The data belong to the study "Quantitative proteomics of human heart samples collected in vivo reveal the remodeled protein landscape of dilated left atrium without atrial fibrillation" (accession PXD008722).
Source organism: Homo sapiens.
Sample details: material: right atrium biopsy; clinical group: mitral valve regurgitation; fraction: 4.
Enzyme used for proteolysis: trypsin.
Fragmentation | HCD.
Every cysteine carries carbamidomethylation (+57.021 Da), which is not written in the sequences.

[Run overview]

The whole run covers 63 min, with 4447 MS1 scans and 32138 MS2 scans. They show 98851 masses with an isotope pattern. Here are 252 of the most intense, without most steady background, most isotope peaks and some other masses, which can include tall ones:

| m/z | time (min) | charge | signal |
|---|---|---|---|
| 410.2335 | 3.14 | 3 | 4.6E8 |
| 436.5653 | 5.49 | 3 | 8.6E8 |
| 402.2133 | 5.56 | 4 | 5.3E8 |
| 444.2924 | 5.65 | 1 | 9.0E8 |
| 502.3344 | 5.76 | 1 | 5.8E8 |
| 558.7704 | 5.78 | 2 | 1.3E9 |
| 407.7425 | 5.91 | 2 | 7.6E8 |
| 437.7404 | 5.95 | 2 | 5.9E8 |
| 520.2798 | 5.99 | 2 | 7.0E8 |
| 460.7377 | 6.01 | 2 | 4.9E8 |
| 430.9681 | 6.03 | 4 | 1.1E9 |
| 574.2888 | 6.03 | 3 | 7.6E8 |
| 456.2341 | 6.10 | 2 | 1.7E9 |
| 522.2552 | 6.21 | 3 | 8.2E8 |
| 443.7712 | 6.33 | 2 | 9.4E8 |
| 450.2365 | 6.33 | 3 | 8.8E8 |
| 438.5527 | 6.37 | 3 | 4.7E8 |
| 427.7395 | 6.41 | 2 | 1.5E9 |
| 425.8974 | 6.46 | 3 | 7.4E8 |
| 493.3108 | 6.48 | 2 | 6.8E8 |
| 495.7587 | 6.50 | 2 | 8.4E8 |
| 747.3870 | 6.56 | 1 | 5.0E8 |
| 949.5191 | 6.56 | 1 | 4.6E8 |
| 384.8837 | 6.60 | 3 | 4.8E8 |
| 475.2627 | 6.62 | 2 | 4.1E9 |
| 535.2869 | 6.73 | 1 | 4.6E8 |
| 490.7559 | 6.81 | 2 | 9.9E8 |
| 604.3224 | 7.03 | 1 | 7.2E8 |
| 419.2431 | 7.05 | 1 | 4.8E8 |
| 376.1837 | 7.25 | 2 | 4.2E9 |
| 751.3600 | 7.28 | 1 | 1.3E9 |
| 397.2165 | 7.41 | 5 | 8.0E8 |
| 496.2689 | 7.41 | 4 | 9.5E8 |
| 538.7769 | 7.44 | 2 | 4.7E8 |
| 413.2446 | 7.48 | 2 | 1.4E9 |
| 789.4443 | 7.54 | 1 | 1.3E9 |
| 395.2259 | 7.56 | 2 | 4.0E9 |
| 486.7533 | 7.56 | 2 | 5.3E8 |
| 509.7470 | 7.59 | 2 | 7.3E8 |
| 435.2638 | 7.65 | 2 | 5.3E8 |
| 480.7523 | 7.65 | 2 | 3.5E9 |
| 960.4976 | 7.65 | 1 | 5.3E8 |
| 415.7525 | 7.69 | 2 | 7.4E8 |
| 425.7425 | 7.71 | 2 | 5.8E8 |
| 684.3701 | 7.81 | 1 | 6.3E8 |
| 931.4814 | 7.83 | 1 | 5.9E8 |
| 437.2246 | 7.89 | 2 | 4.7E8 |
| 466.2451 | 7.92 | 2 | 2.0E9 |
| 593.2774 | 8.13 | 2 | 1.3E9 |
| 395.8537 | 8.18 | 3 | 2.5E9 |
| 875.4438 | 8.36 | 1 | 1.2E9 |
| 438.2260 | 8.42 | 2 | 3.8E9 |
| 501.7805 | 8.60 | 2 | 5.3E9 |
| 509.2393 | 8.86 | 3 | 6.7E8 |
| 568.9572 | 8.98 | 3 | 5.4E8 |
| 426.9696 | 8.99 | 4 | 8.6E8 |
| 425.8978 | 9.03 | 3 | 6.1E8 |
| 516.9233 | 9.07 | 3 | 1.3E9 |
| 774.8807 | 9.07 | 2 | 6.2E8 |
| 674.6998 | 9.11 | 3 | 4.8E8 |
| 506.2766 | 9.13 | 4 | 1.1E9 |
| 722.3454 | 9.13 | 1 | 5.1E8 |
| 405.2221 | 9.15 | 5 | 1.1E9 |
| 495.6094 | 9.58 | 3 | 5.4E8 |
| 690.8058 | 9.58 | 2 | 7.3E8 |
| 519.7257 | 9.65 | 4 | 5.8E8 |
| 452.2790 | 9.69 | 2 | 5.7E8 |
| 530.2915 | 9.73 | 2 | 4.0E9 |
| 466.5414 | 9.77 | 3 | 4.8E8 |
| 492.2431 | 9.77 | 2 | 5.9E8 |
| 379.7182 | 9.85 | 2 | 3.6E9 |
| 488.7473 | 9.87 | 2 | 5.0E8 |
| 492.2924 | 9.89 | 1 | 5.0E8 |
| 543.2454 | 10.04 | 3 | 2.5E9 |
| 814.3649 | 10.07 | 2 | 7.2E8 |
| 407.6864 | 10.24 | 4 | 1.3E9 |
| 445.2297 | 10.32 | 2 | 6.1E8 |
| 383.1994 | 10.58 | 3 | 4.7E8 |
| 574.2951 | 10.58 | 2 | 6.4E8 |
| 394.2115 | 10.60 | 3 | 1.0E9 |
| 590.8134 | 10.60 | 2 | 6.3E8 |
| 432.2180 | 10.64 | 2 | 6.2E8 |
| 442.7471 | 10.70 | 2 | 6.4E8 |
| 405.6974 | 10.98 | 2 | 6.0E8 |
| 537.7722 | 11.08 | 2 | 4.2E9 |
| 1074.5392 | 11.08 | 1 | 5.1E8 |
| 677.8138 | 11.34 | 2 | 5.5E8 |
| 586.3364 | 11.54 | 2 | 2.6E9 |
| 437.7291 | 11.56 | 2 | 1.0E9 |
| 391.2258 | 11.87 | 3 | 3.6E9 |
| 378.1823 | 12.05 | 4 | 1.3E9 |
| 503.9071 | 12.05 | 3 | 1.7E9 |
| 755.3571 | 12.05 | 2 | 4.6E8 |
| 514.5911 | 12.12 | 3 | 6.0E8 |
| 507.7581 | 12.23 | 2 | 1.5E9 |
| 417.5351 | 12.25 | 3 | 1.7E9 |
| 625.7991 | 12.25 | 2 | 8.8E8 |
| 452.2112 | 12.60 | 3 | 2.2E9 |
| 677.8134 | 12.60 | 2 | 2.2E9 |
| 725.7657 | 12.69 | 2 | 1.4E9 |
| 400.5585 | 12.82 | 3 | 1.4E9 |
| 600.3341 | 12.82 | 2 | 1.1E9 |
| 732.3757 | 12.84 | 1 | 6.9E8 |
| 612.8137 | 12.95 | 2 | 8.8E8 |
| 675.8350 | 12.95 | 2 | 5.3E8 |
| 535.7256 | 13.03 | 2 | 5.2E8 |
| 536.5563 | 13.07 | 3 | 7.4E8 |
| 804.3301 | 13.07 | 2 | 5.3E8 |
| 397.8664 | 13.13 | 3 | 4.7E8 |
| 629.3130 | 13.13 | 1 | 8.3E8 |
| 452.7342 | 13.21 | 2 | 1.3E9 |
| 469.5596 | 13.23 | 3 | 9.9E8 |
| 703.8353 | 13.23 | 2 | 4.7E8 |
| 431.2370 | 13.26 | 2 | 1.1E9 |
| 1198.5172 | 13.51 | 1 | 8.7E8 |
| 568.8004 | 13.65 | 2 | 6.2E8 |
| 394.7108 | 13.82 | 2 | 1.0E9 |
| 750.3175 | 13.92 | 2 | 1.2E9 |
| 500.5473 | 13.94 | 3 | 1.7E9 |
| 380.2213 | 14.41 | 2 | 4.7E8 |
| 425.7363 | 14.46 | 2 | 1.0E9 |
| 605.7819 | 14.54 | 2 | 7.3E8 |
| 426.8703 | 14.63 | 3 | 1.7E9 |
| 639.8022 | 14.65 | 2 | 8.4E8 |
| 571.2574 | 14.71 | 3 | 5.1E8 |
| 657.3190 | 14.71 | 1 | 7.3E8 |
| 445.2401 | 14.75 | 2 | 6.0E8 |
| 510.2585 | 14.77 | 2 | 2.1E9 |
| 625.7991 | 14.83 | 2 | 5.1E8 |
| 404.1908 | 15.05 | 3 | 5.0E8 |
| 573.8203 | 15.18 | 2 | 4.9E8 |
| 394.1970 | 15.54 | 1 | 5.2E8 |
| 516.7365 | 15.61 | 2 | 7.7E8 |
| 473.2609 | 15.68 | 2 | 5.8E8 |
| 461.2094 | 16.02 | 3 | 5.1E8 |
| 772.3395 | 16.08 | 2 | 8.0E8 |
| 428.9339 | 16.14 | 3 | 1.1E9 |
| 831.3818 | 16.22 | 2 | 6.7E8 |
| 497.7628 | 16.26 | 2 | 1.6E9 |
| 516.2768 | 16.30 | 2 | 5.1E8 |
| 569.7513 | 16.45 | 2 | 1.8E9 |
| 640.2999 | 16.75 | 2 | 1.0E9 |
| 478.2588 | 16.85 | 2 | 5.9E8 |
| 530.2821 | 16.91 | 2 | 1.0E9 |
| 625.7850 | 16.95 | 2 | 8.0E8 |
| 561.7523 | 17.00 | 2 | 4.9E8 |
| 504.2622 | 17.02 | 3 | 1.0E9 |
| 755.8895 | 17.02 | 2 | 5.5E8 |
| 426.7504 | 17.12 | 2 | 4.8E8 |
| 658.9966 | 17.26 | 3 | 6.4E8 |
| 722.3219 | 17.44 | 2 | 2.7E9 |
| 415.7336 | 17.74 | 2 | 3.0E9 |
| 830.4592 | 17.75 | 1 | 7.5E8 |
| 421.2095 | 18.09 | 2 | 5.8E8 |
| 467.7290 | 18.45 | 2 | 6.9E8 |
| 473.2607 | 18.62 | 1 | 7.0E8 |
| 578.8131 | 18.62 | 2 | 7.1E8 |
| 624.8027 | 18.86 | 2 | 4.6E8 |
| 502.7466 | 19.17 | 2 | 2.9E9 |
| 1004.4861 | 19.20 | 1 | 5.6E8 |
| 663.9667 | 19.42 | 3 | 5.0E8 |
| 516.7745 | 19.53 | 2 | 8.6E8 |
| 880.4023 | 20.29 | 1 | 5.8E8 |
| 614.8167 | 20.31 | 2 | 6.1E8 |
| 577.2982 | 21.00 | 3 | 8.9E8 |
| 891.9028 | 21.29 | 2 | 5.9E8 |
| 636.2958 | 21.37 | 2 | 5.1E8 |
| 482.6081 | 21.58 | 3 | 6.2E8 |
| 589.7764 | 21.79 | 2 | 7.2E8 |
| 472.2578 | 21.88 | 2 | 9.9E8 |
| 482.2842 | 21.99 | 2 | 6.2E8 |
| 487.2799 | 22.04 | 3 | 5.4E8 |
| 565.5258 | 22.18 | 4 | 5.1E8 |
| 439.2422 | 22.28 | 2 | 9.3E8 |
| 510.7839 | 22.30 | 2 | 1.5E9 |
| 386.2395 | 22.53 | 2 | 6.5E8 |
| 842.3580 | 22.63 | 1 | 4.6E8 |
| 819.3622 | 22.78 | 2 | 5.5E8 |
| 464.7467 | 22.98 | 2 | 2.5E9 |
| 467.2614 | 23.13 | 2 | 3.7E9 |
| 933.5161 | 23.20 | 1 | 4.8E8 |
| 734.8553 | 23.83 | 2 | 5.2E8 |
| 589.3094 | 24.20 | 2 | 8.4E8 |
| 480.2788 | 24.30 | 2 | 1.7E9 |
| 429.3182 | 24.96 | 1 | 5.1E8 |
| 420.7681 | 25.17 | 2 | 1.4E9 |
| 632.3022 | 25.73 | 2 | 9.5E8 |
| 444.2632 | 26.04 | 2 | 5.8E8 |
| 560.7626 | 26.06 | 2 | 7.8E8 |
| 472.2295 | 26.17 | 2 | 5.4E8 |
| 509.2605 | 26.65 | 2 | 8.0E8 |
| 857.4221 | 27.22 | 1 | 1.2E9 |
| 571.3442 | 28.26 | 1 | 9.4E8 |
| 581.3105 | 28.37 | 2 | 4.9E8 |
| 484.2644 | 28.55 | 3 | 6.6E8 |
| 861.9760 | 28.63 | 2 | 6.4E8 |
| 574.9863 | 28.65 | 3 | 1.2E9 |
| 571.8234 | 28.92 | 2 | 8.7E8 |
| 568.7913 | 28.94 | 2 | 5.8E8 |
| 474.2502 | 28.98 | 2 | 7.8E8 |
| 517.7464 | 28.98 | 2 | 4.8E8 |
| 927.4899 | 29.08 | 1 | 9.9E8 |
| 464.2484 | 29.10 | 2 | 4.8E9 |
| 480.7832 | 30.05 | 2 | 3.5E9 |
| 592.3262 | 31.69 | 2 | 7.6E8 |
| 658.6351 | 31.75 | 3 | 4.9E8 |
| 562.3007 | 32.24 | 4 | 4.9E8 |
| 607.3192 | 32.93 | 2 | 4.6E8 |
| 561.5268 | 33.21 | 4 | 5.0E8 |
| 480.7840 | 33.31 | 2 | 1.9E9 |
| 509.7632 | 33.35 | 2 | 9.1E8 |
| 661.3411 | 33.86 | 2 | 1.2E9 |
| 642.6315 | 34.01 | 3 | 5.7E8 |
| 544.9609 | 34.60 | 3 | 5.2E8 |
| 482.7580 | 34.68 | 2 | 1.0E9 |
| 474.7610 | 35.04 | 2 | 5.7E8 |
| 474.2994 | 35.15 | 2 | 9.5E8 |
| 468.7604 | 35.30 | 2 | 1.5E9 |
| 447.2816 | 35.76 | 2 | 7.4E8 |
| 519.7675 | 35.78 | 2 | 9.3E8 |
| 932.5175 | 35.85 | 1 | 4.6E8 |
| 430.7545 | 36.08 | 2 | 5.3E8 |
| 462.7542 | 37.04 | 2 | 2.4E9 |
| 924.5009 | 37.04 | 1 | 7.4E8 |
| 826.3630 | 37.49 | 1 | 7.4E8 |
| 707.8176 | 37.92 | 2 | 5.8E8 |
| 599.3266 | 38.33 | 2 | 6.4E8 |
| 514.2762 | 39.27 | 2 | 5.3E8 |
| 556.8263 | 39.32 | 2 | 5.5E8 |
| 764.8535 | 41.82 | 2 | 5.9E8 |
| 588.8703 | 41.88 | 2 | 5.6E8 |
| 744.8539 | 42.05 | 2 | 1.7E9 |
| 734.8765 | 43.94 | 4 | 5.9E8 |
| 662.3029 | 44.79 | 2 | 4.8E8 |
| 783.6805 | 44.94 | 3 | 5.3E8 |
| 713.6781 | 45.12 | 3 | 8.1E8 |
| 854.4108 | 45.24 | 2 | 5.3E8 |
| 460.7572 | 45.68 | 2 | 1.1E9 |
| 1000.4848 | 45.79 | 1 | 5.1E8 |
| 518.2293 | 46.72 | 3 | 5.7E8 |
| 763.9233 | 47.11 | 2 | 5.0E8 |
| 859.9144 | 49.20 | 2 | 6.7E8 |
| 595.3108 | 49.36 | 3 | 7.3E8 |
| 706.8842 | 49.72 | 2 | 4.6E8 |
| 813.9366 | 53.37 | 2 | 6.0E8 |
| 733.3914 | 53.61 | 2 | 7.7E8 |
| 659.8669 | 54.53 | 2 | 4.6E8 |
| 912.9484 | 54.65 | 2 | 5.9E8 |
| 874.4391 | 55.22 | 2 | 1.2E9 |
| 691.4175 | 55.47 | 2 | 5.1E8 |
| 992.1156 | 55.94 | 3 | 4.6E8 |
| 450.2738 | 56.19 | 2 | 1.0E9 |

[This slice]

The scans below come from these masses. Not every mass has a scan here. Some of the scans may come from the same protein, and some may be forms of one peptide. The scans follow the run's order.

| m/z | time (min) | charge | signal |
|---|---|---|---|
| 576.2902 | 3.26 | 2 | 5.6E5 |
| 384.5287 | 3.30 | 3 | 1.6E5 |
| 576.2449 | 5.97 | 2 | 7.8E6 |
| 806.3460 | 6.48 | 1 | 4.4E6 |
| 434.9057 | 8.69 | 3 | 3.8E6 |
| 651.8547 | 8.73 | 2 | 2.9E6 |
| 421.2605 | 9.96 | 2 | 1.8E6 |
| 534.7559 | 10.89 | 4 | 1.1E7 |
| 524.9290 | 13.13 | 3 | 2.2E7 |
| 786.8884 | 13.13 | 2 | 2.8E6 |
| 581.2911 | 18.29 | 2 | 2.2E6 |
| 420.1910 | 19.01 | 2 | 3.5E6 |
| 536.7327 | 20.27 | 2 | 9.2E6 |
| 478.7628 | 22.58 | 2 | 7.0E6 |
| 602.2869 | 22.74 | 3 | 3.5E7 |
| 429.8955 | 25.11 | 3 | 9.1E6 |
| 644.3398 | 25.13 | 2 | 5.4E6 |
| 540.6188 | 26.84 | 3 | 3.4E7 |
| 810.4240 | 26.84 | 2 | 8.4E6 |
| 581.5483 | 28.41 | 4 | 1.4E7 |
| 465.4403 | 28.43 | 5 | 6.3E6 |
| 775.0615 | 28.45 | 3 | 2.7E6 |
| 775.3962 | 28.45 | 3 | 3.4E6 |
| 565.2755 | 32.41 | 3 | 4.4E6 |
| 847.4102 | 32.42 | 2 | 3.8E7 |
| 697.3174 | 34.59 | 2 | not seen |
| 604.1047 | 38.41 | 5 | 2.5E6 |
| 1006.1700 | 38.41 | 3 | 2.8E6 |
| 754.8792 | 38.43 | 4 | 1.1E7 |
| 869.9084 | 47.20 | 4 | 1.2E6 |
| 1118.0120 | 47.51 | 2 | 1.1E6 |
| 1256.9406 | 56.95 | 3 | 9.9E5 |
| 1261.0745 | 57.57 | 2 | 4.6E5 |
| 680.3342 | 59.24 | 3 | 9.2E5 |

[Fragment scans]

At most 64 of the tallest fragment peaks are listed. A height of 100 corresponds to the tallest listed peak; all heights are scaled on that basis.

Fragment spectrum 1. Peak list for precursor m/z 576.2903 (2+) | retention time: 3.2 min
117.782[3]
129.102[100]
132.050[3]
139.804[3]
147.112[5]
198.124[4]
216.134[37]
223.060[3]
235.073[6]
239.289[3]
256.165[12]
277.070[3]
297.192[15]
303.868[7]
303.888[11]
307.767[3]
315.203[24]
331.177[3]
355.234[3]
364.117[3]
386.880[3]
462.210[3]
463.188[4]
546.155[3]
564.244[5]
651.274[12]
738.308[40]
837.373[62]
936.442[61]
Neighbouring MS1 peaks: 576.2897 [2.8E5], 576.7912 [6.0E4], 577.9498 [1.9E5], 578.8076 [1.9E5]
Explained peaks: 147.112 (y1 +K), 564.244 (y4 +CQE), 651.274 (y5 +S), 738.308 (y6 +S), 837.373 (y7 +V), 936.442 (y8 +V), 216.134 (b2 +SK), 315.203 (b3 +V), 129.102 (y1-H2O), 198.124 (b2-H2O), 297.192 (b3-H2O)
First choice: SKVVSSCQEK
Assignment confidence: 0.99
Source protein: Cation-independent mannose-6-phosphate receptor (IGF2R, P11717)

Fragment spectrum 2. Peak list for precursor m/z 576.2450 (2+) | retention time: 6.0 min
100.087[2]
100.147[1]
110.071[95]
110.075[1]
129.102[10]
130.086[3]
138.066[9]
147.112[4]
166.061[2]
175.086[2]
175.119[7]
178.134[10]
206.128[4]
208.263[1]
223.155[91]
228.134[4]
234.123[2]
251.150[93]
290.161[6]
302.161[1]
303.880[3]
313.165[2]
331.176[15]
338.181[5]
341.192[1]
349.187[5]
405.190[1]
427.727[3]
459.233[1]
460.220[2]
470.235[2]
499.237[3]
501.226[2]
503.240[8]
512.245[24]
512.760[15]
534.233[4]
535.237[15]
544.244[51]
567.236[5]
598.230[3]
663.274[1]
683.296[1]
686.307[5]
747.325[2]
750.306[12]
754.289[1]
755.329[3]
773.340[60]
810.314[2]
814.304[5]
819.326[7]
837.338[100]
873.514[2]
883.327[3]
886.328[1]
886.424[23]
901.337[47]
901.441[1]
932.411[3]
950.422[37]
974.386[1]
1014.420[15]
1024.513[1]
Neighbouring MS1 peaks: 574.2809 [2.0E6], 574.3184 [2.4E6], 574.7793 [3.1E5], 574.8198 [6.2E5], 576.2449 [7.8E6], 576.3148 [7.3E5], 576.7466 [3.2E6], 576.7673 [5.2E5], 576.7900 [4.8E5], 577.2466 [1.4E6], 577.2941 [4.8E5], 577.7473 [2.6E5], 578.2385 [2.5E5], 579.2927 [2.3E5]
Explained peaks: 175.119 (y1 +R), 598.230 (y4 +EM(ox)M(ox)), 814.304 (y6 +SE), 901.337 (y7 +S), 1014.420 (y8 +L), 251.150 (b2 +HL), 338.181 (b3 +S), 683.296 (b6 +SEE), 405.190 (y3-CH4SO), 534.233 (y4-CH4SO), 663.274 (y5-CH4SO), 750.306 (y6-CH4SO), 837.338 (y7-CH4SO), 883.327 (y7-H2O), 950.422 (y8-CH4SO), 223.155 (a2), 544.244 (p-CH4SO++), 567.236 (p-H2O++), 110.071 (immonium H)
First choice: HLSSEEM(ox)M(ox)R
Assignment confidence: 0.99
Source protein: Transcription elongation factor A protein-like 3 (TCEAL3, Q969E4) (or a close relative)

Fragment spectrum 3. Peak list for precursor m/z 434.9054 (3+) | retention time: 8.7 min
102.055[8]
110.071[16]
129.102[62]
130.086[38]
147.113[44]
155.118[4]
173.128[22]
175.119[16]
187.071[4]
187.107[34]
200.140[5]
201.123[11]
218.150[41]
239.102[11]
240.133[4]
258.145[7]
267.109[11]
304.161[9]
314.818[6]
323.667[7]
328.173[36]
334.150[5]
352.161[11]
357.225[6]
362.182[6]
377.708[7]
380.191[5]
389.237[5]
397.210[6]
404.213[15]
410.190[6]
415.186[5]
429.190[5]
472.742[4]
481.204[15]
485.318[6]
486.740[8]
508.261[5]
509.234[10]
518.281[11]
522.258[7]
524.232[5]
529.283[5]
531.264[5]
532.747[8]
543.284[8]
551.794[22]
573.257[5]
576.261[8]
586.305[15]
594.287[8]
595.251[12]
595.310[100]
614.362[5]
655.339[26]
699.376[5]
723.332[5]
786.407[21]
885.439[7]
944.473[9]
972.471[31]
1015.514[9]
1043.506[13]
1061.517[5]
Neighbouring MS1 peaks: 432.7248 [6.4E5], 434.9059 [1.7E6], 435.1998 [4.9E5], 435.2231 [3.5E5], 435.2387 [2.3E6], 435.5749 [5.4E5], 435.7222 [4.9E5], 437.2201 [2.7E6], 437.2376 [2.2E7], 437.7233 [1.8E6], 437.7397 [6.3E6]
Explained peaks: 147.113 (y1 +K), 218.150 (y2 +A), 404.213 (y4 +GE), 576.261 (y6 +GD), 551.794 (y10++), 595.310 (y11++ +S), 397.210 (y11+++), 201.123 (b2 +LS), 543.284 (b10++), 129.102 (y1-H2O), 130.086 (y1-NH3), 200.140 (y2-H2O), 972.471 (y9-NH3), 486.740 (y9-NH3++), 586.305 (y11-H2O++), 173.128 (a2), 187.071 (int(EG)), 240.133 (int(KE-H2O)), 258.145 (int(KE)), 357.225 (int(SIR)), 485.318 (int(SIRK)), 102.055 (immonium E)
First choice: LSIRKEGDGEAK
Assignment confidence: 0.99
Source protein: Succinyl-CoA:3-ketoacid coenzyme A transferase 1, mitochondrial (OXCT1, P55809)

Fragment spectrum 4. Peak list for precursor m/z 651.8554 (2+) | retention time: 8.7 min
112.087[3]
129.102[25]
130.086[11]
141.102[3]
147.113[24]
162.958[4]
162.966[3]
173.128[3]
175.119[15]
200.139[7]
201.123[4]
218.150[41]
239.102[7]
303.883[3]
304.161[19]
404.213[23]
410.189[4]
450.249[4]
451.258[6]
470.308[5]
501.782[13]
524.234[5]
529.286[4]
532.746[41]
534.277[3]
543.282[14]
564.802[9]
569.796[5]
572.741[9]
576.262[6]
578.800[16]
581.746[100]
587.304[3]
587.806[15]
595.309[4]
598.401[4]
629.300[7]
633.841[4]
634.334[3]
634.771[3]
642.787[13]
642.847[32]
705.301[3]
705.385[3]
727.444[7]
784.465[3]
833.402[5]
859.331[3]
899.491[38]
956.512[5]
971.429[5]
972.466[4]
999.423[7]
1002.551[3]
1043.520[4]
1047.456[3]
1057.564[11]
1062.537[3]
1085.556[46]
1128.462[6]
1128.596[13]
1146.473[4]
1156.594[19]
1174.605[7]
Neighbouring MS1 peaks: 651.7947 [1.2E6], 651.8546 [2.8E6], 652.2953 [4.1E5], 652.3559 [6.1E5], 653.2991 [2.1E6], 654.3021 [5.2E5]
Same neutral mass as scan 3, in a different charge state and at about the same time. Shared peaks include that scan's b2, b10++, y1, y2, y4, y6 and y11++.
Explained peaks: 147.113 (y1 +K), 218.150 (y2 +A), 404.213 (y4 +GE), 576.262 (y6 +GD), 705.301 (y7 +E), 833.402 (y8 +K), 595.309 (y11++ +SIR), 201.123 (b2 +LS), 470.308 (b4 +IR), 598.401 (b5 +K), 727.444 (b6 +E), 784.465 (b7 +G), 899.491 (b8 +D), 450.249 (b8++), 956.512 (b9 +G), 1085.556 (b10 +E), 543.282 (b10++), 1156.594 (b11 +A), 578.800 (b11++), 129.102 (y1-H2O), 130.086 (y1-NH3), 200.139 (y2-H2O), 972.466 (y9-NH3), 534.277 (b10-H2O++), 569.796 (b11-H2O++), 173.128 (a2), 1057.564 (a10), 1128.596 (a11), 642.847 (p-H2O++), 112.087 (immonium R-NH3)
First choice: LSIRKEGDGEAK
Assignment confidence: 0.99
Source protein: Succinyl-CoA:3-ketoacid coenzyme A transferase 1, mitochondrial (OXCT1, P55809)

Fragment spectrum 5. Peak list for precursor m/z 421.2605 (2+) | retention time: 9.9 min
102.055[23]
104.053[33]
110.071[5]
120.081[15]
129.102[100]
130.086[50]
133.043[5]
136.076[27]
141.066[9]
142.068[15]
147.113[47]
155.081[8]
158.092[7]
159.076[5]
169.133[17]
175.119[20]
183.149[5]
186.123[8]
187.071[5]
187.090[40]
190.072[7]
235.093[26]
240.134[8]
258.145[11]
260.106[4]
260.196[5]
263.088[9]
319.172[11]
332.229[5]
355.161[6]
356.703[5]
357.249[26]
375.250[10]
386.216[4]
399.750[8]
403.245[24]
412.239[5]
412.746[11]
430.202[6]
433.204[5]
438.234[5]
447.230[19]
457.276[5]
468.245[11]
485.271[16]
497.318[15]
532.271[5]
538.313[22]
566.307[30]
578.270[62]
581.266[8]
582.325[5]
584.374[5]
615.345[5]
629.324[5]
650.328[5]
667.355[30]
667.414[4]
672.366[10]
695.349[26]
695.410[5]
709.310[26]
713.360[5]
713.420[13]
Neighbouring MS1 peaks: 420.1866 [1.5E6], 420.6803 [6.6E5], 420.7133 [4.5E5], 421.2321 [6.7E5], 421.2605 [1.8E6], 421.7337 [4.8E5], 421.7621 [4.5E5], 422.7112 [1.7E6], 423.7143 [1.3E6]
Explained peaks: 147.113 (y1 +K), 260.196 (y2 +L), 357.249 (y3 +P), 584.374 (y5 +NI), 713.420 (y6 +E), 258.145 (b2 +KE), 485.271 (b4 +NI), 582.325 (b5 +P), 695.410 (b6 +L), 129.102 (y1-H2O), 130.086 (y1-NH3), 240.134 (b2-H2O), 355.161 (b3-NH3), 468.245 (b4-NH3), 457.276 (a4), 667.414 (a6), 412.746 (p-NH3++), 102.055 (immonium E)
First choice: KENIPLK
Assignment confidence: 0.99
Source protein: Liver carboxylesterase 1 (CES1, P23141) (or a close relative)

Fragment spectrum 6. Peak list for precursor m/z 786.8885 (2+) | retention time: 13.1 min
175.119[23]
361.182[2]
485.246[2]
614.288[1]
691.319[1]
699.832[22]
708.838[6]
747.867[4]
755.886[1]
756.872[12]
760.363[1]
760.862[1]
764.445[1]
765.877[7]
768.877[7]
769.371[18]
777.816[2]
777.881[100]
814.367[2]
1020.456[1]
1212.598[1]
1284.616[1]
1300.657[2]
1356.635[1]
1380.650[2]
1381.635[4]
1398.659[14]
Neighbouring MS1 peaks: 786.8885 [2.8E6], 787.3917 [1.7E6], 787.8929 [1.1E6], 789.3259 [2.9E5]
Explained peaks: 175.119 (y1 +R), 361.182 (y3 +AD), 708.838 (y12++), 485.246 (b4), 614.288 (b5 +E), 814.367 (b7 +AE), 1212.598 (b10 +RLE), 1398.659 (b12 +AD), 699.832 (b12++), 1380.650 (b12-H2O), 1381.635 (b12-NH3), 691.319 (b12-NH3++), 777.881 (p-H2O++)
First choice: RAQEEAERLEADR
Assignment confidence: 0.99
Source protein: Ezrin (EZR, P15311)

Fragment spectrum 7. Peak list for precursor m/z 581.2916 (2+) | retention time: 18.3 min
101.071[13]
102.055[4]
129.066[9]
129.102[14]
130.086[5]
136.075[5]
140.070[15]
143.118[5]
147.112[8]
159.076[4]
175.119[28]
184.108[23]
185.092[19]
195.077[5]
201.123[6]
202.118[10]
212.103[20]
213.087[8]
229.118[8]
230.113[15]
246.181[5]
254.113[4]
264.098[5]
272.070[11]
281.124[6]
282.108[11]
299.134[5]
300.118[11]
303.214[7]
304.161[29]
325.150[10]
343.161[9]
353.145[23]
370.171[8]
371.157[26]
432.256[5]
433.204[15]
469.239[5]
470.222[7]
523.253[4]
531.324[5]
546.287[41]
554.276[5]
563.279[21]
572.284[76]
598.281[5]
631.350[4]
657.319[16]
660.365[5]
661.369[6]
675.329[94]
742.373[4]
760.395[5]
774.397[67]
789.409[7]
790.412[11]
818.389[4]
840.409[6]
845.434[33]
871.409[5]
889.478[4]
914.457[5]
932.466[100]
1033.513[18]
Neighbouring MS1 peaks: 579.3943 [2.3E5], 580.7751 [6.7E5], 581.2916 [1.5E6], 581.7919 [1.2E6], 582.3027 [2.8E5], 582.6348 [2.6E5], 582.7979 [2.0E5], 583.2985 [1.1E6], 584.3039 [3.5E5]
Explained peaks: 175.119 (y1 +R), 304.161 (y2 +E), 433.204 (y3 +E), 546.287 (y4 +L), 675.329 (y5 +E), 774.397 (y6 +V), 845.434 (y7 +A), 932.466 (y8 +S), 1033.513 (y9 +T), 230.113 (b2 +QT), 657.319 (y5-H2O), 914.457 (y8-H2O), 212.103 (b2-H2O), 213.087 (b2-NH3), 299.134 (b3-H2O), 300.118 (b3-NH3), 370.171 (b4-H2O), 371.157 (b4-NH3), 469.239 (b5-H2O), 470.222 (b5-NH3), 598.281 (b6-H2O), 840.409 (b8-H2O), 101.071 (a1), 202.118 (a2), 572.284 (p-H2O++), 159.076 (int(SA)), 201.123 (int(VE-CO)), 229.118 (int(VE)), 102.055 (immonium E)
First choice: QTSAVELEER
Assignment confidence: 0.99
Source protein: Myomesin-3 (MYOM3, Q5VTT5)

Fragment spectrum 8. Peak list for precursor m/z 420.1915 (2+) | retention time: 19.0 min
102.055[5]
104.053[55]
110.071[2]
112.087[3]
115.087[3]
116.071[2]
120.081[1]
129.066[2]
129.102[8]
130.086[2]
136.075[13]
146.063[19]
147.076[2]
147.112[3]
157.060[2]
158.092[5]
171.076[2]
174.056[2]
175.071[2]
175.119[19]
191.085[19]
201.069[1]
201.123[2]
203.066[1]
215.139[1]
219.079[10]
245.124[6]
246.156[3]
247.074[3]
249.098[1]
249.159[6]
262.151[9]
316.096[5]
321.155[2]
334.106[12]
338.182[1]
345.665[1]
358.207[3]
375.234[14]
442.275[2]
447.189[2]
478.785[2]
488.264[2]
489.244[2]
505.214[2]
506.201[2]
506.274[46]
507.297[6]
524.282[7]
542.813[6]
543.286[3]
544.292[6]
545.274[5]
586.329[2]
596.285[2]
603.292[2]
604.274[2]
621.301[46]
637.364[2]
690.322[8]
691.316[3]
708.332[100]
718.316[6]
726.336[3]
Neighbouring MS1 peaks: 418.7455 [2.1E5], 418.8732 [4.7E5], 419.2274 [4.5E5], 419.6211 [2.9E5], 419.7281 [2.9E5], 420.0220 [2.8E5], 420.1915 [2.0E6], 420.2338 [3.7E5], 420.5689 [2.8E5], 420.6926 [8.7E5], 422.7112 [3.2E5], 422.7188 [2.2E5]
Explained peaks: 175.119 (y1 +R), 262.151 (y2 +S), 375.234 (y3 +L), 506.274 (y4 +M), 621.301 (y5 +D), 708.332 (y6 +S), 219.079 (b2 +MS), 334.106 (b3 +D), 158.092 (y1-NH3), 245.124 (y2-NH3), 358.207 (y3-NH3), 488.264 (y4-H2O), 489.244 (y4-NH3), 603.292 (y5-H2O), 604.274 (y5-NH3), 690.322 (y6-H2O), 345.665 (y6-H2O++), 201.069 (b2-H2O), 316.096 (b3-H2O), 191.085 (a2), 175.071 (int(SD-CO)), 201.123 (int(LS)), 203.066 (int(SD)), 247.074 (int(DM)), 447.189 (int(SDML)), 104.053 (immonium M), 112.087 (immonium R-NH3)
First choice: MSDMLSR
Assignment confidence: 0.99
Source protein: DDB1- and CUL4-associated factor 6 (DCAF6, Q58WW2)

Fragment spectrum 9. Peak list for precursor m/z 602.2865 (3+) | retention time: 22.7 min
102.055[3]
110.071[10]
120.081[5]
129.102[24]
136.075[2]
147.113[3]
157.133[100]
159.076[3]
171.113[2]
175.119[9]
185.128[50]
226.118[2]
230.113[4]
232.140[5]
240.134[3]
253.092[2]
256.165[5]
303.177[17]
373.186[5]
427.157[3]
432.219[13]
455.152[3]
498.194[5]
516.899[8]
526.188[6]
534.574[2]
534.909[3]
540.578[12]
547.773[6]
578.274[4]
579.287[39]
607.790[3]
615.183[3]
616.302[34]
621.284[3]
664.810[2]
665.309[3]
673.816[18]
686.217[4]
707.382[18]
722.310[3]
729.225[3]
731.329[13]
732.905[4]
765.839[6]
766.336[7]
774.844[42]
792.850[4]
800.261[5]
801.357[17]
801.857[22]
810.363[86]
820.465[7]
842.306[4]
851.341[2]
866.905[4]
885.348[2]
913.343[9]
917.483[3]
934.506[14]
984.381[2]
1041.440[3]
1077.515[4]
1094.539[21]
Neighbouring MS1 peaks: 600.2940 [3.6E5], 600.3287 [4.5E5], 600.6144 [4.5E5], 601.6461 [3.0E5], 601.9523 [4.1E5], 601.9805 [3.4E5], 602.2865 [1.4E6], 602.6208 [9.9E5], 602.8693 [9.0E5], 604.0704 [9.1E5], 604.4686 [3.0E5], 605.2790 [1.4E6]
Explained peaks: none
First choice: no peptide assigned

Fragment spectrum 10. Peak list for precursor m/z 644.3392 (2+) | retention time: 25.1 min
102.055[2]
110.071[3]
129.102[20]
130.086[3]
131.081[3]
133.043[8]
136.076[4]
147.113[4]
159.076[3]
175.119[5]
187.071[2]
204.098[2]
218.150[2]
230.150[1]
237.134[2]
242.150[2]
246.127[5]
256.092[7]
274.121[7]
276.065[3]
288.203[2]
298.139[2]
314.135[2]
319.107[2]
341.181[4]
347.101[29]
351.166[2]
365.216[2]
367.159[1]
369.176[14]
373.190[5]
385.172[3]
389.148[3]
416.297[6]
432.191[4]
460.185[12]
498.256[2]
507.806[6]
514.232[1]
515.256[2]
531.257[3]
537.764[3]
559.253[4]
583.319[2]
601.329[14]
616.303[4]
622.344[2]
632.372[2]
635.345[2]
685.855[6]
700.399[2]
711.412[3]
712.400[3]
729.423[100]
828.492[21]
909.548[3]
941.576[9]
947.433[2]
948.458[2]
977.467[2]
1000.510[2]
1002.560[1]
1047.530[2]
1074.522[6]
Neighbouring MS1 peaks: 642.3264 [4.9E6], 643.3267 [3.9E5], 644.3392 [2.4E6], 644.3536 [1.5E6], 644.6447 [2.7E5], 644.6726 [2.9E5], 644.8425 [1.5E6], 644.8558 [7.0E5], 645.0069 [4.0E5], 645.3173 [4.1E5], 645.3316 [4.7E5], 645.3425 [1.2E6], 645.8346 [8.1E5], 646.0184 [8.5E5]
Explained peaks: 147.113 (y1 +K), 416.297 (y3 +IR), 632.372 (y5 +SE), 729.423 (y6 +P), 365.216 (y6++), 828.492 (y7 +V), 941.576 (y8 +L), 187.071 (b2 +AD), 347.101 (b3 +C), 460.185 (b4 +L), 559.253 (b5 +V), 129.102 (y1-H2O), 130.086 (y1-NH3), 711.412 (y6-H2O), 712.400 (y6-NH3), 159.076 (a2), 319.107 (a3), 432.191 (a4), 531.257 (a5), 246.127 (int(CL-CO)), 274.121 (int(CL)), 276.065 (int(DC)), 314.135 (int(PSE)), 373.190 (int(CLV)), 389.148 (int(DCL)), 583.319 (int(PSEIR)), 102.055 (immonium E), 133.043 (immonium C(cam))
First choice: ADCLVPSEIRK
Assignment confidence: 0.99
Source protein: Septin-5 (SEPTIN5, Q99719)

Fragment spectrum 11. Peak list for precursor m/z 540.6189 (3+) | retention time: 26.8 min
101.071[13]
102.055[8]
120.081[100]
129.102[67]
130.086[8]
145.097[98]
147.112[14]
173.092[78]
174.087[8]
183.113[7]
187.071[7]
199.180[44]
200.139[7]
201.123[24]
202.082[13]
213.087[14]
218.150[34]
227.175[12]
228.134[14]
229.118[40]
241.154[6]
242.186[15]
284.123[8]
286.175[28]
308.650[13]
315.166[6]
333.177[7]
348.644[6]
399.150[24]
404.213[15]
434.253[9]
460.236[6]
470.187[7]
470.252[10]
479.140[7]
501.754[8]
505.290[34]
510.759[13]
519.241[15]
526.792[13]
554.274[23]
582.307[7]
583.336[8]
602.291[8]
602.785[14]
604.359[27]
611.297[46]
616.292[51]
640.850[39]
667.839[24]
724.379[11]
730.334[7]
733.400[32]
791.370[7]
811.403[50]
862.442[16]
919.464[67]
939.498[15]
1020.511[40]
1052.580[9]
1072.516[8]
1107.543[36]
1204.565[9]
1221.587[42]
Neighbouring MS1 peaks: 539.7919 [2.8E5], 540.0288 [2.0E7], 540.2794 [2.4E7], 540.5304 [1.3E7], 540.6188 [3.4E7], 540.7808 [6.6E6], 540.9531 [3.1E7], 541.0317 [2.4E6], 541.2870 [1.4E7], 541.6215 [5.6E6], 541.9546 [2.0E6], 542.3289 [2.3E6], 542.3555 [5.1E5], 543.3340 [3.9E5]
Explained peaks: 147.112 (y1 +K), 434.253 (y3 +MR), 505.290 (y4 +A), 604.359 (y5 +V), 733.400 (y6 +E), 862.442 (y7 +E), 919.464 (y8 +G), 460.236 (y8++), 1020.511 (y9 +T), 510.759 (y9++), 1107.543 (y10 +S), 554.274 (y10++), 1221.587 (y11 +N), 611.297 (y11++), 667.839 (y12++ +I), 724.379 (y13++ +L), 173.092 (b2 +TA), 286.175 (b3 +L), 129.102 (y1-H2O), 130.086 (y1-NH3), 501.754 (y9-H2O++), 1204.565 (y11-NH3), 602.291 (y11-H2O++), 602.785 (y11-NH3++), 145.097 (a2), 174.087 (int(NS-CO)), 187.071 (int(GE)), 199.180 (int(LI-CO)), 200.139 (int(IN-CO)), 202.082 (int(NS)), 227.175 (int(LI)), 228.134 (int(IN)), 315.166 (int(INS)), 102.055 (immonium E)
First choice: TALINSTGEEVAMRK
Assignment confidence: 0.99
Source protein: Prelamin-A/C (LMNA, P02545)
Likely interfering peptide: VELKGTVRPANDFNPDADAK [z=4] - 218.150 (y2), 229.118 (b2), 333.177 (y3), 404.213 (y4), 519.241 (y5), 616.292 (y6), 730.334 (y7)

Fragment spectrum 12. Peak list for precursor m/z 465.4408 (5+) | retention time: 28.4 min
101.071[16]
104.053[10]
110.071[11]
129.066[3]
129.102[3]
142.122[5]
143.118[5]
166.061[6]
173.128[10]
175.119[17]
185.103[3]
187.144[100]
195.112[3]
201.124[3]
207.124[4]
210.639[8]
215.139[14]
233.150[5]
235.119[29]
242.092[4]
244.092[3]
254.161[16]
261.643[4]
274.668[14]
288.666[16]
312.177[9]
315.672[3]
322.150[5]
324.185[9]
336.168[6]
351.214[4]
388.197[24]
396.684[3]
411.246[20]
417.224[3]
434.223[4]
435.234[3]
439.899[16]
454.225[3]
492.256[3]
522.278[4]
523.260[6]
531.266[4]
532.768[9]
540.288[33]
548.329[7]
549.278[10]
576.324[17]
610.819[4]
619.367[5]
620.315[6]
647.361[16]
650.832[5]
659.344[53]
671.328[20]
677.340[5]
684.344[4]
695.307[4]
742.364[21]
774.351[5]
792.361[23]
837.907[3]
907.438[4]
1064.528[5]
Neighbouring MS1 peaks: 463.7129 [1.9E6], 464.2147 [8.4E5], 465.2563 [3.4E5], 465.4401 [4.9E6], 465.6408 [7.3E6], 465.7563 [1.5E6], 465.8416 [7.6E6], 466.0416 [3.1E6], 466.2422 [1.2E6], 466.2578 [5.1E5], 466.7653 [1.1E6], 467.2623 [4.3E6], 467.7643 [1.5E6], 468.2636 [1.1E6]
Explained peaks: 175.119 (y1 +R), 312.177 (y2 +H), 411.246 (y3 +V), 540.288 (y4 +E), 671.328 (y5 +M), 336.168 (y5++), 742.364 (y6 +A), 1064.528 (y9 +PPQ), 532.768 (y9++), 610.819 (y10++ +R), 659.344 (y11++ +P), 439.899 (y11+++), 837.907 (y16++), 215.139 (b2 +TL), 522.278 (y4-H2O), 523.260 (y4-NH3), 261.643 (y4-H2O++), 650.832 (y11-NH3++), 187.144 (a2), 129.066 (int(GA)), 173.128 (int(SL-CO)), 195.112 (int(PP)), 201.124 (int(SL)), 207.124 (int(PH-CO)), 235.119 (int(PH)), 244.092 (int(AGD)), 254.161 (int(PR)), 322.150 (int(PHS)), 351.214 (int(PRP)), 435.234 (int(LPHS)), 492.256 (int(PHSLG)), 549.278 (int(PHSLGG)), 576.324 (int(PRPPQ)), 647.361 (int(PRPPQA)), 101.071 (immonium Q), 104.053 (immonium M), 110.071 (immonium H)
First choice: TLPHSLGGAGDPRPPQAMEVHR
Assignment confidence: 0.99
Source protein: Myomesin-3 (MYOM3, Q5VTT5)

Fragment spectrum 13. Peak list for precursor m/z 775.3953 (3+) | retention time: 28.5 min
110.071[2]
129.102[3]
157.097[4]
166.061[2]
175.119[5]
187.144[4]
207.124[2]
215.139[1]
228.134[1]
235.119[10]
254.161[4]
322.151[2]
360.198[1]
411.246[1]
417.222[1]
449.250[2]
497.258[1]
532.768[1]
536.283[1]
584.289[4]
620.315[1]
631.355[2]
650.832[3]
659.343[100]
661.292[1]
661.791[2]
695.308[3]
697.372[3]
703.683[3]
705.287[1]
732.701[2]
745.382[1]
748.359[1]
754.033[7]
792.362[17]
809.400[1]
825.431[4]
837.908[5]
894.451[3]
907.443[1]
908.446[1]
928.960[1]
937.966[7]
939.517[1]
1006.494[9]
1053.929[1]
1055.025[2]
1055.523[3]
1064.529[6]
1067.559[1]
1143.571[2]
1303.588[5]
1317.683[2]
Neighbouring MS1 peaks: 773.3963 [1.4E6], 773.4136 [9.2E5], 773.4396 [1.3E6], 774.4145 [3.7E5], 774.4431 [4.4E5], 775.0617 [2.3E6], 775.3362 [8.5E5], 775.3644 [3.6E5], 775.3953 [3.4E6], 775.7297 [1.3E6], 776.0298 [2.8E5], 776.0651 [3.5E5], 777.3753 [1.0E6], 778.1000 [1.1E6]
Explained peaks: 175.119 (y1 +R), 411.246 (y3 +VH), 1064.529 (y9), 532.768 (y9++), 1317.683 (y11 +PR), 659.343 (y11++), 809.400 (y15++), 837.908 (y16++ +G), 894.451 (y17++ +L), 937.966 (y18++ +S), 1055.025 (y20++ +PH), 703.683 (y20+++), 215.139 (b2 +TL), 449.250 (b4 +PH), 536.283 (b5 +S), 1006.494 (b11), 650.832 (y11-NH3++), 928.960 (y18-H2O++), 631.355 (b6-H2O), 187.144 (a2), 207.124 (int(PH-CO)), 228.134 (int(LGG)), 235.119 (int(PH)), 254.161 (int(PR)), 322.151 (int(PHS)), 110.071 (immonium H), 1055.523 (y20++ M+1)
First choice: TLPHSLGGAGDPRPPQAMEVHR isolated at M+1
Assignment confidence: 0.90
Source protein: Myomesin-3 (MYOM3, Q5VTT5)

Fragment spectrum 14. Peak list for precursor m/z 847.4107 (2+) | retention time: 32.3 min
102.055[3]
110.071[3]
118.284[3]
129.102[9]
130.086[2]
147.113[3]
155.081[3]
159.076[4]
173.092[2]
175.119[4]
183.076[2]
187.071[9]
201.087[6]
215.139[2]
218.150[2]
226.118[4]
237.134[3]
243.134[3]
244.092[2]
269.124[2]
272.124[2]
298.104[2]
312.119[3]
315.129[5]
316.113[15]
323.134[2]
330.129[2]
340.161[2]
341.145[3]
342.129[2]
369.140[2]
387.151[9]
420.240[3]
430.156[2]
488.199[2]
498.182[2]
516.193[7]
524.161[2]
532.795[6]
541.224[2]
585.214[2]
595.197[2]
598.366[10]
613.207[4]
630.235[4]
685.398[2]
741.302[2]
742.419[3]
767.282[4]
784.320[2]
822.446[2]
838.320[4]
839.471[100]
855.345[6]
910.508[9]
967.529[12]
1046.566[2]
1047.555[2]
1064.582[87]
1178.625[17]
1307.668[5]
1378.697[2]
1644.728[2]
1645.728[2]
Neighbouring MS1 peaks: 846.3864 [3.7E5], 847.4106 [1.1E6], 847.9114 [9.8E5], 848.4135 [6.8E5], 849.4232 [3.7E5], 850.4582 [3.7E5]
Explained peaks: 175.119 (y1 +R), 598.366 (y5), 685.398 (y6 +S), 742.419 (y7 +G), 839.471 (y8 +P), 420.240 (y8++), 910.508 (y9 +A), 967.529 (y10 +G), 1064.582 (y11 +P), 532.795 (y11++), 1178.625 (y12 +N), 1307.668 (y13 +E), 1378.697 (y14 +A), 187.071 (b2 +DA), 316.113 (b3 +E), 387.151 (b4 +A), 516.193 (b5 +E), 630.235 (b6 +N), 855.345 (b9 +PGA), 822.446 (y8-NH3), 1046.566 (y11-H2O), 1047.555 (y11-NH3), 298.104 (b3-H2O), 369.140 (b4-H2O), 498.182 (b5-H2O), 613.207 (b6-NH3), 767.282 (b8-NH3), 838.320 (b9-NH3), 159.076 (a2), 488.199 (a5), 155.081 (int(PG)), 173.092 (int(AE-CO)), 183.076 (int(AE-H2O)), 201.087 (int(AE)), 226.118 (int(PGA)), 244.092 (int(EN)), 269.124 (int(NPG)), 272.124 (int(AEA)), 312.119 (int(EAE-H2O)), 315.129 (int(AEN)), 323.134 (int(ENP-H2O)), 330.129 (int(EAE)), 340.161 (int(NPGA)), 341.145 (int(ENP)), 102.055 (immonium E)
First choice: DAEAENPGAPGSPLNVR
Assignment confidence: 0.99
Source protein: Myomesin-3 (MYOM3, Q5VTT5)

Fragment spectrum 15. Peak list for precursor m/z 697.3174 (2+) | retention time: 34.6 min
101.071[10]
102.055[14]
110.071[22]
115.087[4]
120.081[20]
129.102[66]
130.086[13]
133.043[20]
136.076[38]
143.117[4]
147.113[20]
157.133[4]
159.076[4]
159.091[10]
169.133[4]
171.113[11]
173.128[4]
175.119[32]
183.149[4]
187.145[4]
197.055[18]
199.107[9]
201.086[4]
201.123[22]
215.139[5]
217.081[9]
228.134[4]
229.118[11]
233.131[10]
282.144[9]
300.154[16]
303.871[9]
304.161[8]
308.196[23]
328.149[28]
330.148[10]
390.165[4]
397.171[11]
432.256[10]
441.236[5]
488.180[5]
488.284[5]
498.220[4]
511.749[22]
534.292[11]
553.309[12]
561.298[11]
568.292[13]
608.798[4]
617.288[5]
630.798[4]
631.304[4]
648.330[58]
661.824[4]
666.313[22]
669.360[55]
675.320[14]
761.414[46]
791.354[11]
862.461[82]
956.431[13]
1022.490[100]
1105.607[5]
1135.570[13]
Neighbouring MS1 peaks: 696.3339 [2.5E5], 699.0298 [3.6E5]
Explained peaks: none
First choice: none found

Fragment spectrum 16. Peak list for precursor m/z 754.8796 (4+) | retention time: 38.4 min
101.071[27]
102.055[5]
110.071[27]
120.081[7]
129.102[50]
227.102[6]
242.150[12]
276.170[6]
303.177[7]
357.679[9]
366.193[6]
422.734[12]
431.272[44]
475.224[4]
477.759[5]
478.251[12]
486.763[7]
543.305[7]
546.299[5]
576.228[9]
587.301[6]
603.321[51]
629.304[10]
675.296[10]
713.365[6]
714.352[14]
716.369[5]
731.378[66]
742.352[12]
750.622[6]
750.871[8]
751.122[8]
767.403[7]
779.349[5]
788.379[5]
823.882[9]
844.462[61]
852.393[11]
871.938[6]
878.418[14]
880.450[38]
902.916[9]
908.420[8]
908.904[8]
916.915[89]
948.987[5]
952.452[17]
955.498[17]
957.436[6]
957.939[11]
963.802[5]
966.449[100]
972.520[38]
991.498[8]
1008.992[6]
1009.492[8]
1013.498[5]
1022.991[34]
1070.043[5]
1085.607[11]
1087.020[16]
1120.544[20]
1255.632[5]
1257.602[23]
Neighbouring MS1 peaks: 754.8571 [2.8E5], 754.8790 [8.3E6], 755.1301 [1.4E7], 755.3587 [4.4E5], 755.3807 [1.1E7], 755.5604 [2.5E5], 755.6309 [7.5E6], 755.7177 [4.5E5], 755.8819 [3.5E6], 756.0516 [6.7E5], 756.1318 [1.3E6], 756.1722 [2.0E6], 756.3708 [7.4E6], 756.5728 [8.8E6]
Explained peaks: 431.272 (y3 +QRK), 546.299 (y4 +D), 603.321 (y5 +G), 731.378 (y6 +Q), 366.193 (y6++), 844.462 (y7 +L), 422.734 (y7++), 972.520 (y8 +Q), 486.763 (y8++), 1085.607 (y9 +I), 543.305 (y9++), 767.403 (y13++), 880.450 (y15++ +PE), 587.301 (y15+++), 948.987 (y16++ +H), 1013.498 (y17++ +E), 1070.043 (y18++ +I), 1255.632 (y22++), 276.170 (b2 +KF), 779.349 (b7), 878.418 (b8 +V), 991.498 (b9 +I), 1120.544 (b10 +E), 1257.602 (b11 +H), 629.304 (b11++), 742.352 (b13++ +PE), 823.882 (b14++ +Y), 852.393 (b15++ +G), 916.915 (b16++ +E), 966.449 (b17++ +V), 1022.991 (b18++ +I), 1087.020 (b19++ +Q), 129.102 (y1-H2O), 713.365 (y6-H2O), 714.352 (y6-NH3), 357.679 (y6-NH3++), 955.498 (y8-NH3), 477.759 (y8-H2O++), 478.251 (y8-NH3++), 871.938 (y15-NH3++), 957.436 (b17-H2O++), 957.939 (b17-NH3++), 750.622 (p-NH3++++), 227.102 (int(PE)), 242.150 (int(IQ)), 576.228 (int(PEYGE)), 675.296 (int(PEYGEV)), 101.071 (immonium Q), 102.055 (immonium E), 110.071 (immonium H), 120.081 (immonium F), 750.871 (p-NH3++++ M+1), 751.122 (p-NH3++++ M+2)
First choice: KFACNGTVIEHPEYGEVIQLQGDQRK
Assignment confidence: 0.99
Source protein: Eukaryotic translation initiation factor 1b (EIF1B, O60739) (or a close relative)

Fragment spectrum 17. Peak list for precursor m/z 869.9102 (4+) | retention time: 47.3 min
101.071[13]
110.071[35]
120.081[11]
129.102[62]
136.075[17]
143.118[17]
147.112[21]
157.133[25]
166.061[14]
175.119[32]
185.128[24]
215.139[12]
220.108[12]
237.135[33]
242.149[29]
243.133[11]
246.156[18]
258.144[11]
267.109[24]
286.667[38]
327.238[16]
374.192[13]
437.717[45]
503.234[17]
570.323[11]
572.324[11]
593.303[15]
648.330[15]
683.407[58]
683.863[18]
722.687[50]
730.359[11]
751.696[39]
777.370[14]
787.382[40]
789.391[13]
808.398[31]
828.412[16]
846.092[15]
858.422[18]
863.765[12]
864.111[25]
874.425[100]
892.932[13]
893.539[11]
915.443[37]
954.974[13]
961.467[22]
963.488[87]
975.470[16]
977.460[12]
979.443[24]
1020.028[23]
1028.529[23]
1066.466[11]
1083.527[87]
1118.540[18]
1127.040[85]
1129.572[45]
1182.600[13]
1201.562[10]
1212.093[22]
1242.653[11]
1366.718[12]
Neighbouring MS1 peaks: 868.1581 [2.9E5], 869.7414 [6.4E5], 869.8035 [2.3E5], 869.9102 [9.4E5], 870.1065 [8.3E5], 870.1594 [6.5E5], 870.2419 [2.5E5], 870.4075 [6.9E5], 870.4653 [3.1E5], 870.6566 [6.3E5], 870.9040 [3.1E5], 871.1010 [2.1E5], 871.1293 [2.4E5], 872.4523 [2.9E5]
Explained peaks: none
First choice: unassigned

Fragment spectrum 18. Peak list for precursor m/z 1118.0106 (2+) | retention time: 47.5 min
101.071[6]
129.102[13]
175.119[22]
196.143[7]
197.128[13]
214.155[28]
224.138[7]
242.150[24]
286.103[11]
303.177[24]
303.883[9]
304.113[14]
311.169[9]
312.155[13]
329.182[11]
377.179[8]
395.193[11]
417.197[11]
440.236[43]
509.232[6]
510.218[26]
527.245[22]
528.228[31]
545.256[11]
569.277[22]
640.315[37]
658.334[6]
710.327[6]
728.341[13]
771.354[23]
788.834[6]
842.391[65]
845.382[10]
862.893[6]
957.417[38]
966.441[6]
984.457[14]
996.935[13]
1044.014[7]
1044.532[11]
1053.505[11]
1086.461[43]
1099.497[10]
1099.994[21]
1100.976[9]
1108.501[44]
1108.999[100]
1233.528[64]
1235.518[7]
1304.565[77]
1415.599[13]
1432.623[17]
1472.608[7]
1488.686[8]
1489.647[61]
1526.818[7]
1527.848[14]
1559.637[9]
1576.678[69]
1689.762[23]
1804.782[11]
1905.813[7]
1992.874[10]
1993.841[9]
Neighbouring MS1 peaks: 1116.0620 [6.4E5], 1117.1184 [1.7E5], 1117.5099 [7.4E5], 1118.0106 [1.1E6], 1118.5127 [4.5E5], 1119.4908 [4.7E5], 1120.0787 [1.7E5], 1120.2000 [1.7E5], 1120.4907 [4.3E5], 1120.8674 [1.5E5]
Explained peaks: 175.119 (y1 +R), 303.177 (y2 +Q), 440.236 (y3 +H), 569.277 (y4 +E), 640.315 (y5 +A), 771.354 (y6 +M), 842.391 (y7 +A), 957.417 (y8 +D), 1086.461 (y9 +E), 1233.528 (y10 +F), 1304.565 (y11 +A), 1432.623 (y12 +Q), 1489.647 (y13 +G), 1576.678 (y14 +S), 788.834 (y14++), 1689.762 (y15 +L), 845.382 (y15++), 1804.782 (y16 +D), 1992.874 (y18 +ST), 996.935 (y18++), 242.150 (b2 +QL), 329.182 (b3 +S), 545.256 (b5 +TD), 658.334 (b6 +L), 1415.599 (y12-NH3), 1472.608 (y13-NH3), 1559.637 (y14-NH3), 224.138 (b2-H2O), 311.169 (b3-H2O), 312.155 (b3-NH3), 527.245 (b5-H2O), 528.228 (b5-NH3), 728.341 (b7-NH3), 984.457 (b10-NH3), 101.071 (a1), 214.155 (a2), 1108.501 (p-H2O++), 1108.999 (p-NH3++), 286.103 (int(STD-H2O)), 304.113 (int(STD)), 417.197 (int(LSTD))
First choice: QLSTDLSGQAFEDAMAEHQR isolated at M+1
Assignment confidence: 0.99
Source protein: Myomesin-3 (MYOM3, Q5VTT5)

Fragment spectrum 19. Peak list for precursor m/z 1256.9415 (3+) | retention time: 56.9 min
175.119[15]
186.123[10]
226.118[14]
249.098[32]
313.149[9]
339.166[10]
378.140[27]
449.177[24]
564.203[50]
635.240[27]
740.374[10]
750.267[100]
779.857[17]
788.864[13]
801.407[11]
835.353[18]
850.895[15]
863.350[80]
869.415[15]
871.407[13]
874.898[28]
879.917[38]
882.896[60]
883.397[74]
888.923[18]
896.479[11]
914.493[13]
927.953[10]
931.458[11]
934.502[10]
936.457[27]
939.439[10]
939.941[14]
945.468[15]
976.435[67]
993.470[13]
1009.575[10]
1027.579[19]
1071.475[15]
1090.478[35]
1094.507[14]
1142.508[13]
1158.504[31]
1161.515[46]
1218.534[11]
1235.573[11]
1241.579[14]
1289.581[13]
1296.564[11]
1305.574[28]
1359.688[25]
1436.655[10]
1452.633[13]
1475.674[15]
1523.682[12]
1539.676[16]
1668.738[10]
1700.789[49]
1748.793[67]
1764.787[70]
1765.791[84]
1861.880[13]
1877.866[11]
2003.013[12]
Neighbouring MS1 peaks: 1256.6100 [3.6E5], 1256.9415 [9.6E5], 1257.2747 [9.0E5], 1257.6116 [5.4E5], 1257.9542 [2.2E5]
Explained peaks: 175.119 (y1 +R), 1142.508 (y10), 1289.581 (y11 +F), 1436.655 (y12 +F), 1523.682 (y13 +S), 1748.793 (y16 +PGA), 874.898 (y16++), 1861.880 (y17 +L), 249.098 (b2-H2O), 378.140 (b3-H2O), 449.177 (b4-H2O), 564.203 (b5-H2O), 635.240 (b6-H2O), 750.267 (b7-H2O), 863.350 (b8-H2O), 976.435 (b9-H2O), 1090.478 (b10-H2O), 1161.515 (b11-H2O), 1218.534 (b12-H2O), 1475.674 (b14-H2O), 788.864 (b15-H2O++), 888.923 (b17-H2O++), 945.468 (b18-H2O++), 2003.013 (b19-H2O), 186.123 (int(GK)), 226.118 (int(PGA)), 313.149 (int(PGAS))
First choice: Q(deam)HEADADLINAGKETVTILPGASFFSSDESFAMIR
Assignment confidence: 0.50
Next best: QHEADADLINAGKETVTILPGASFFSSDESFAMIR isolated at M+1 [0.05]
Source protein: Succinyl-CoA:3-ketoacid coenzyme A transferase 1, mitochondrial (OXCT1, P55809), if the peptide is right

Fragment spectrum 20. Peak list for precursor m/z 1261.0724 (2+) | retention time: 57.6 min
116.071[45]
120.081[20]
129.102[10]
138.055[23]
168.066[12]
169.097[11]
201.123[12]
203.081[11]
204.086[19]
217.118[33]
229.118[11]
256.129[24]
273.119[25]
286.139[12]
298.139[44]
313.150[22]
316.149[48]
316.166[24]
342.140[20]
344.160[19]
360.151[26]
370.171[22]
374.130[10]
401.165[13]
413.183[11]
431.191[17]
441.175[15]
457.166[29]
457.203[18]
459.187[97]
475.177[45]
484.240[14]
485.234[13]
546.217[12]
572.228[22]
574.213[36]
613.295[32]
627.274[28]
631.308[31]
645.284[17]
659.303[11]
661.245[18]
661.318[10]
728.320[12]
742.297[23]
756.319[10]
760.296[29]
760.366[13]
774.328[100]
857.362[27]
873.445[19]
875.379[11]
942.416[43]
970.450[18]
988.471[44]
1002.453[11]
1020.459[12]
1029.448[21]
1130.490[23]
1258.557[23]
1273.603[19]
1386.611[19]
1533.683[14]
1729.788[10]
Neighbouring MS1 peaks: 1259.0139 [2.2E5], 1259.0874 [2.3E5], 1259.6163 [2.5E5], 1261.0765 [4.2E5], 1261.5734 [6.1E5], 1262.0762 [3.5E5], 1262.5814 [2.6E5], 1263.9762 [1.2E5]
Explained peaks: none
First choice: not identified

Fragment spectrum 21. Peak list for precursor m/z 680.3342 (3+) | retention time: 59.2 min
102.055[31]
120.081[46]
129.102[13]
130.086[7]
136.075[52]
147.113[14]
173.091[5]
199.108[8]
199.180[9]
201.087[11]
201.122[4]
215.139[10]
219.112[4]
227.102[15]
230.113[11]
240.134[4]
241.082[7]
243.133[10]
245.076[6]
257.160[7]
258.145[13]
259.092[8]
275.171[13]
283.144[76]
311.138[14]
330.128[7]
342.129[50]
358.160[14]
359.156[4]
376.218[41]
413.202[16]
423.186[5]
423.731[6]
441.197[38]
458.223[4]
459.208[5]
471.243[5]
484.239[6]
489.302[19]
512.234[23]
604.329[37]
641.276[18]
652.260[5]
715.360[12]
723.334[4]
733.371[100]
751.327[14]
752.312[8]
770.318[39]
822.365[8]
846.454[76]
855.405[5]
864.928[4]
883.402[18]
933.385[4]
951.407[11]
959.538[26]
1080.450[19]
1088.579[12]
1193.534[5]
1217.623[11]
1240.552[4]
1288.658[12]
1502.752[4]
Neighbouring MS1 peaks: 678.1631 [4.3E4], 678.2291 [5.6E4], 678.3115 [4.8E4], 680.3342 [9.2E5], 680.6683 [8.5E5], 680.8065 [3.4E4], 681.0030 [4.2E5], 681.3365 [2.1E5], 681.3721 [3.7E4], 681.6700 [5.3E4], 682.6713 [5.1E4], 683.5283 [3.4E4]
Explained peaks: 147.113 (y1 +K), 275.171 (y2 +Q), 376.218 (y3 +T), 489.302 (y4 +I), 604.329 (y5 +D), 733.371 (y6 +Q(deam)), 846.454 (y7 +I), 423.731 (y7++), 959.538 (y8 +L), 1088.579 (y9 +E), 1217.623 (y10 +E), 1288.658 (y11 +A), 1502.752 (y13 +DV), 864.928 (y15++ +PE), 311.138 (b2 +FY), 652.260 (b5 +PED), 751.327 (b6 +V), 822.365 (b7 +A), 951.407 (b8 +E), 1080.450 (b9 +E), 1193.534 (b10 +L), 129.102 (y1-H2O), 130.086 (y1-NH3), 257.160 (y2-H2O), 258.145 (y2-NH3), 715.360 (y6-H2O), 283.144 (a2), 723.334 (a6), 173.091 (int(AE-CO)), 199.108 (int(PE-CO)), 201.087 (int(AE)), 215.139 (int(IT)), 227.102 (int(PE)), 230.113 (int(TQ)), 241.082 (int(EE-H2O)), 243.133 (int(EL)), 245.076 (int(ED)), 259.092 (int(EE)), 330.128 (int(AEE)), 342.129 (int(PED)), 358.160 (int(IQ(deam)D)), 441.197 (int(PEDV)), 458.223 (int(DITQ)), 459.208 (int(Q(deam)DIT)), 471.243 (int(LIQ(deam)D)), 512.234 (int(PEDVA)), 641.276 (int(PEDVAE)), 102.055 (immonium E), 120.081 (immonium F), 136.075 (immonium Y)
First choice: FYPEDVAEELIQ(deam)DITQK
Assignment confidence: 0.99
Source protein: Ezrin (EZR, P15311)

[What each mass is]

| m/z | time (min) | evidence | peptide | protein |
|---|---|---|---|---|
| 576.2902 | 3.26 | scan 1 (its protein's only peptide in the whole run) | SKVVSSCQEK | IGF2R (rests on one peptide) |
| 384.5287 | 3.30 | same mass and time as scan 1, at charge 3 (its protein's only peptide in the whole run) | SKVVSSCQEK | IGF2R (rests on one peptide) |
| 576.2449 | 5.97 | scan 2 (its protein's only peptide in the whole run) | HLSSEEM(ox)M(ox)R | TCEAL3 (or a close relative) (rests on one peptide) |
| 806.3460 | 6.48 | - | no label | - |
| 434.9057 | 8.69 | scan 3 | LSIRKEGDGEAK | OXCT1 |
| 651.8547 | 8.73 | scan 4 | LSIRKEGDGEAK | OXCT1 |
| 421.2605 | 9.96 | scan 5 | KENIPLK | CES1 (or a close relative) |
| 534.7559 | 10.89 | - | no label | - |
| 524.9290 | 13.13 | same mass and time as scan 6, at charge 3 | RAQEEAERLEADR | EZR |
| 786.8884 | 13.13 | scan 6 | RAQEEAERLEADR | EZR |
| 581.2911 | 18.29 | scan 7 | QTSAVELEER | MYOM3 |
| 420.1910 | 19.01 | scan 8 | MSDMLSR | DCAF6 |
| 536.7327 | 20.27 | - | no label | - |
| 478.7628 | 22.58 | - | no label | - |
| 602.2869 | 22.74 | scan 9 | no label | - |
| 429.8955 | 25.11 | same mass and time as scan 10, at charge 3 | ADCLVPSEIRK | SEPTIN5 |
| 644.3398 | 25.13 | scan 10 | ADCLVPSEIRK | SEPTIN5 |
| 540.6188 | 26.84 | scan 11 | TALINSTGEEVAMRK | LMNA |
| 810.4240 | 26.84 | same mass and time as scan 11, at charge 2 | TALINSTGEEVAMRK | LMNA |
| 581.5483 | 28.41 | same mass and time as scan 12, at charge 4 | TLPHSLGGAGDPRPPQAMEVHR | MYOM3 |
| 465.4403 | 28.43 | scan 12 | TLPHSLGGAGDPRPPQAMEVHR | MYOM3 |
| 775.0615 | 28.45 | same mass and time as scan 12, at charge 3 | TLPHSLGGAGDPRPPQAMEVHR | MYOM3 |
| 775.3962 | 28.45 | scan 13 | TLPHSLGGAGDPRPPQAMEVHR isolated at M+1 | MYOM3 |
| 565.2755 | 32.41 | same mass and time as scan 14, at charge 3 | DAEAENPGAPGSPLNVR | MYOM3 |
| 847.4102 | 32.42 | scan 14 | DAEAENPGAPGSPLNVR | MYOM3 |
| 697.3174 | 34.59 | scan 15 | no label | - |
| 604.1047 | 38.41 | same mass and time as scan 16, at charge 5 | KFACNGTVIEHPEYGEVIQLQGDQRK | EIF1B (or a close relative) |
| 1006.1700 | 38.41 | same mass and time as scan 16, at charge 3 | KFACNGTVIEHPEYGEVIQLQGDQRK | EIF1B (or a close relative) |
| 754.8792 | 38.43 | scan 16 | KFACNGTVIEHPEYGEVIQLQGDQRK | EIF1B (or a close relative) |
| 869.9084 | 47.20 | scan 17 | no label | - |
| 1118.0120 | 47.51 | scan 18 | QLSTDLSGQAFEDAMAEHQR isolated at M+1 | MYOM3 |
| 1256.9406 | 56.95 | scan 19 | Q(deam)HEADADLINAGKETVTILPGASFFSSDESFAMIR (uncertain) | OXCT1, if the peptide is right |
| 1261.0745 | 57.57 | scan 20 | no label | - |
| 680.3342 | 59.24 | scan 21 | FYPEDVAEELIQ(deam)DITQK | EZR |

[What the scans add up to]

- Scans 6 and 21: 2 peptides of Ezrin (EZR, P15311). These scans cover residues 84-100 and 381-393 of its 586 residues.
- Scans 7, 12, 13, 14 and 18: 4 peptides of Myomesin-3 (MYOM3, Q5VTT5). These scans cover residues 2-23, 88-97, 364-380 and 1303-1322 of its 1437 residues.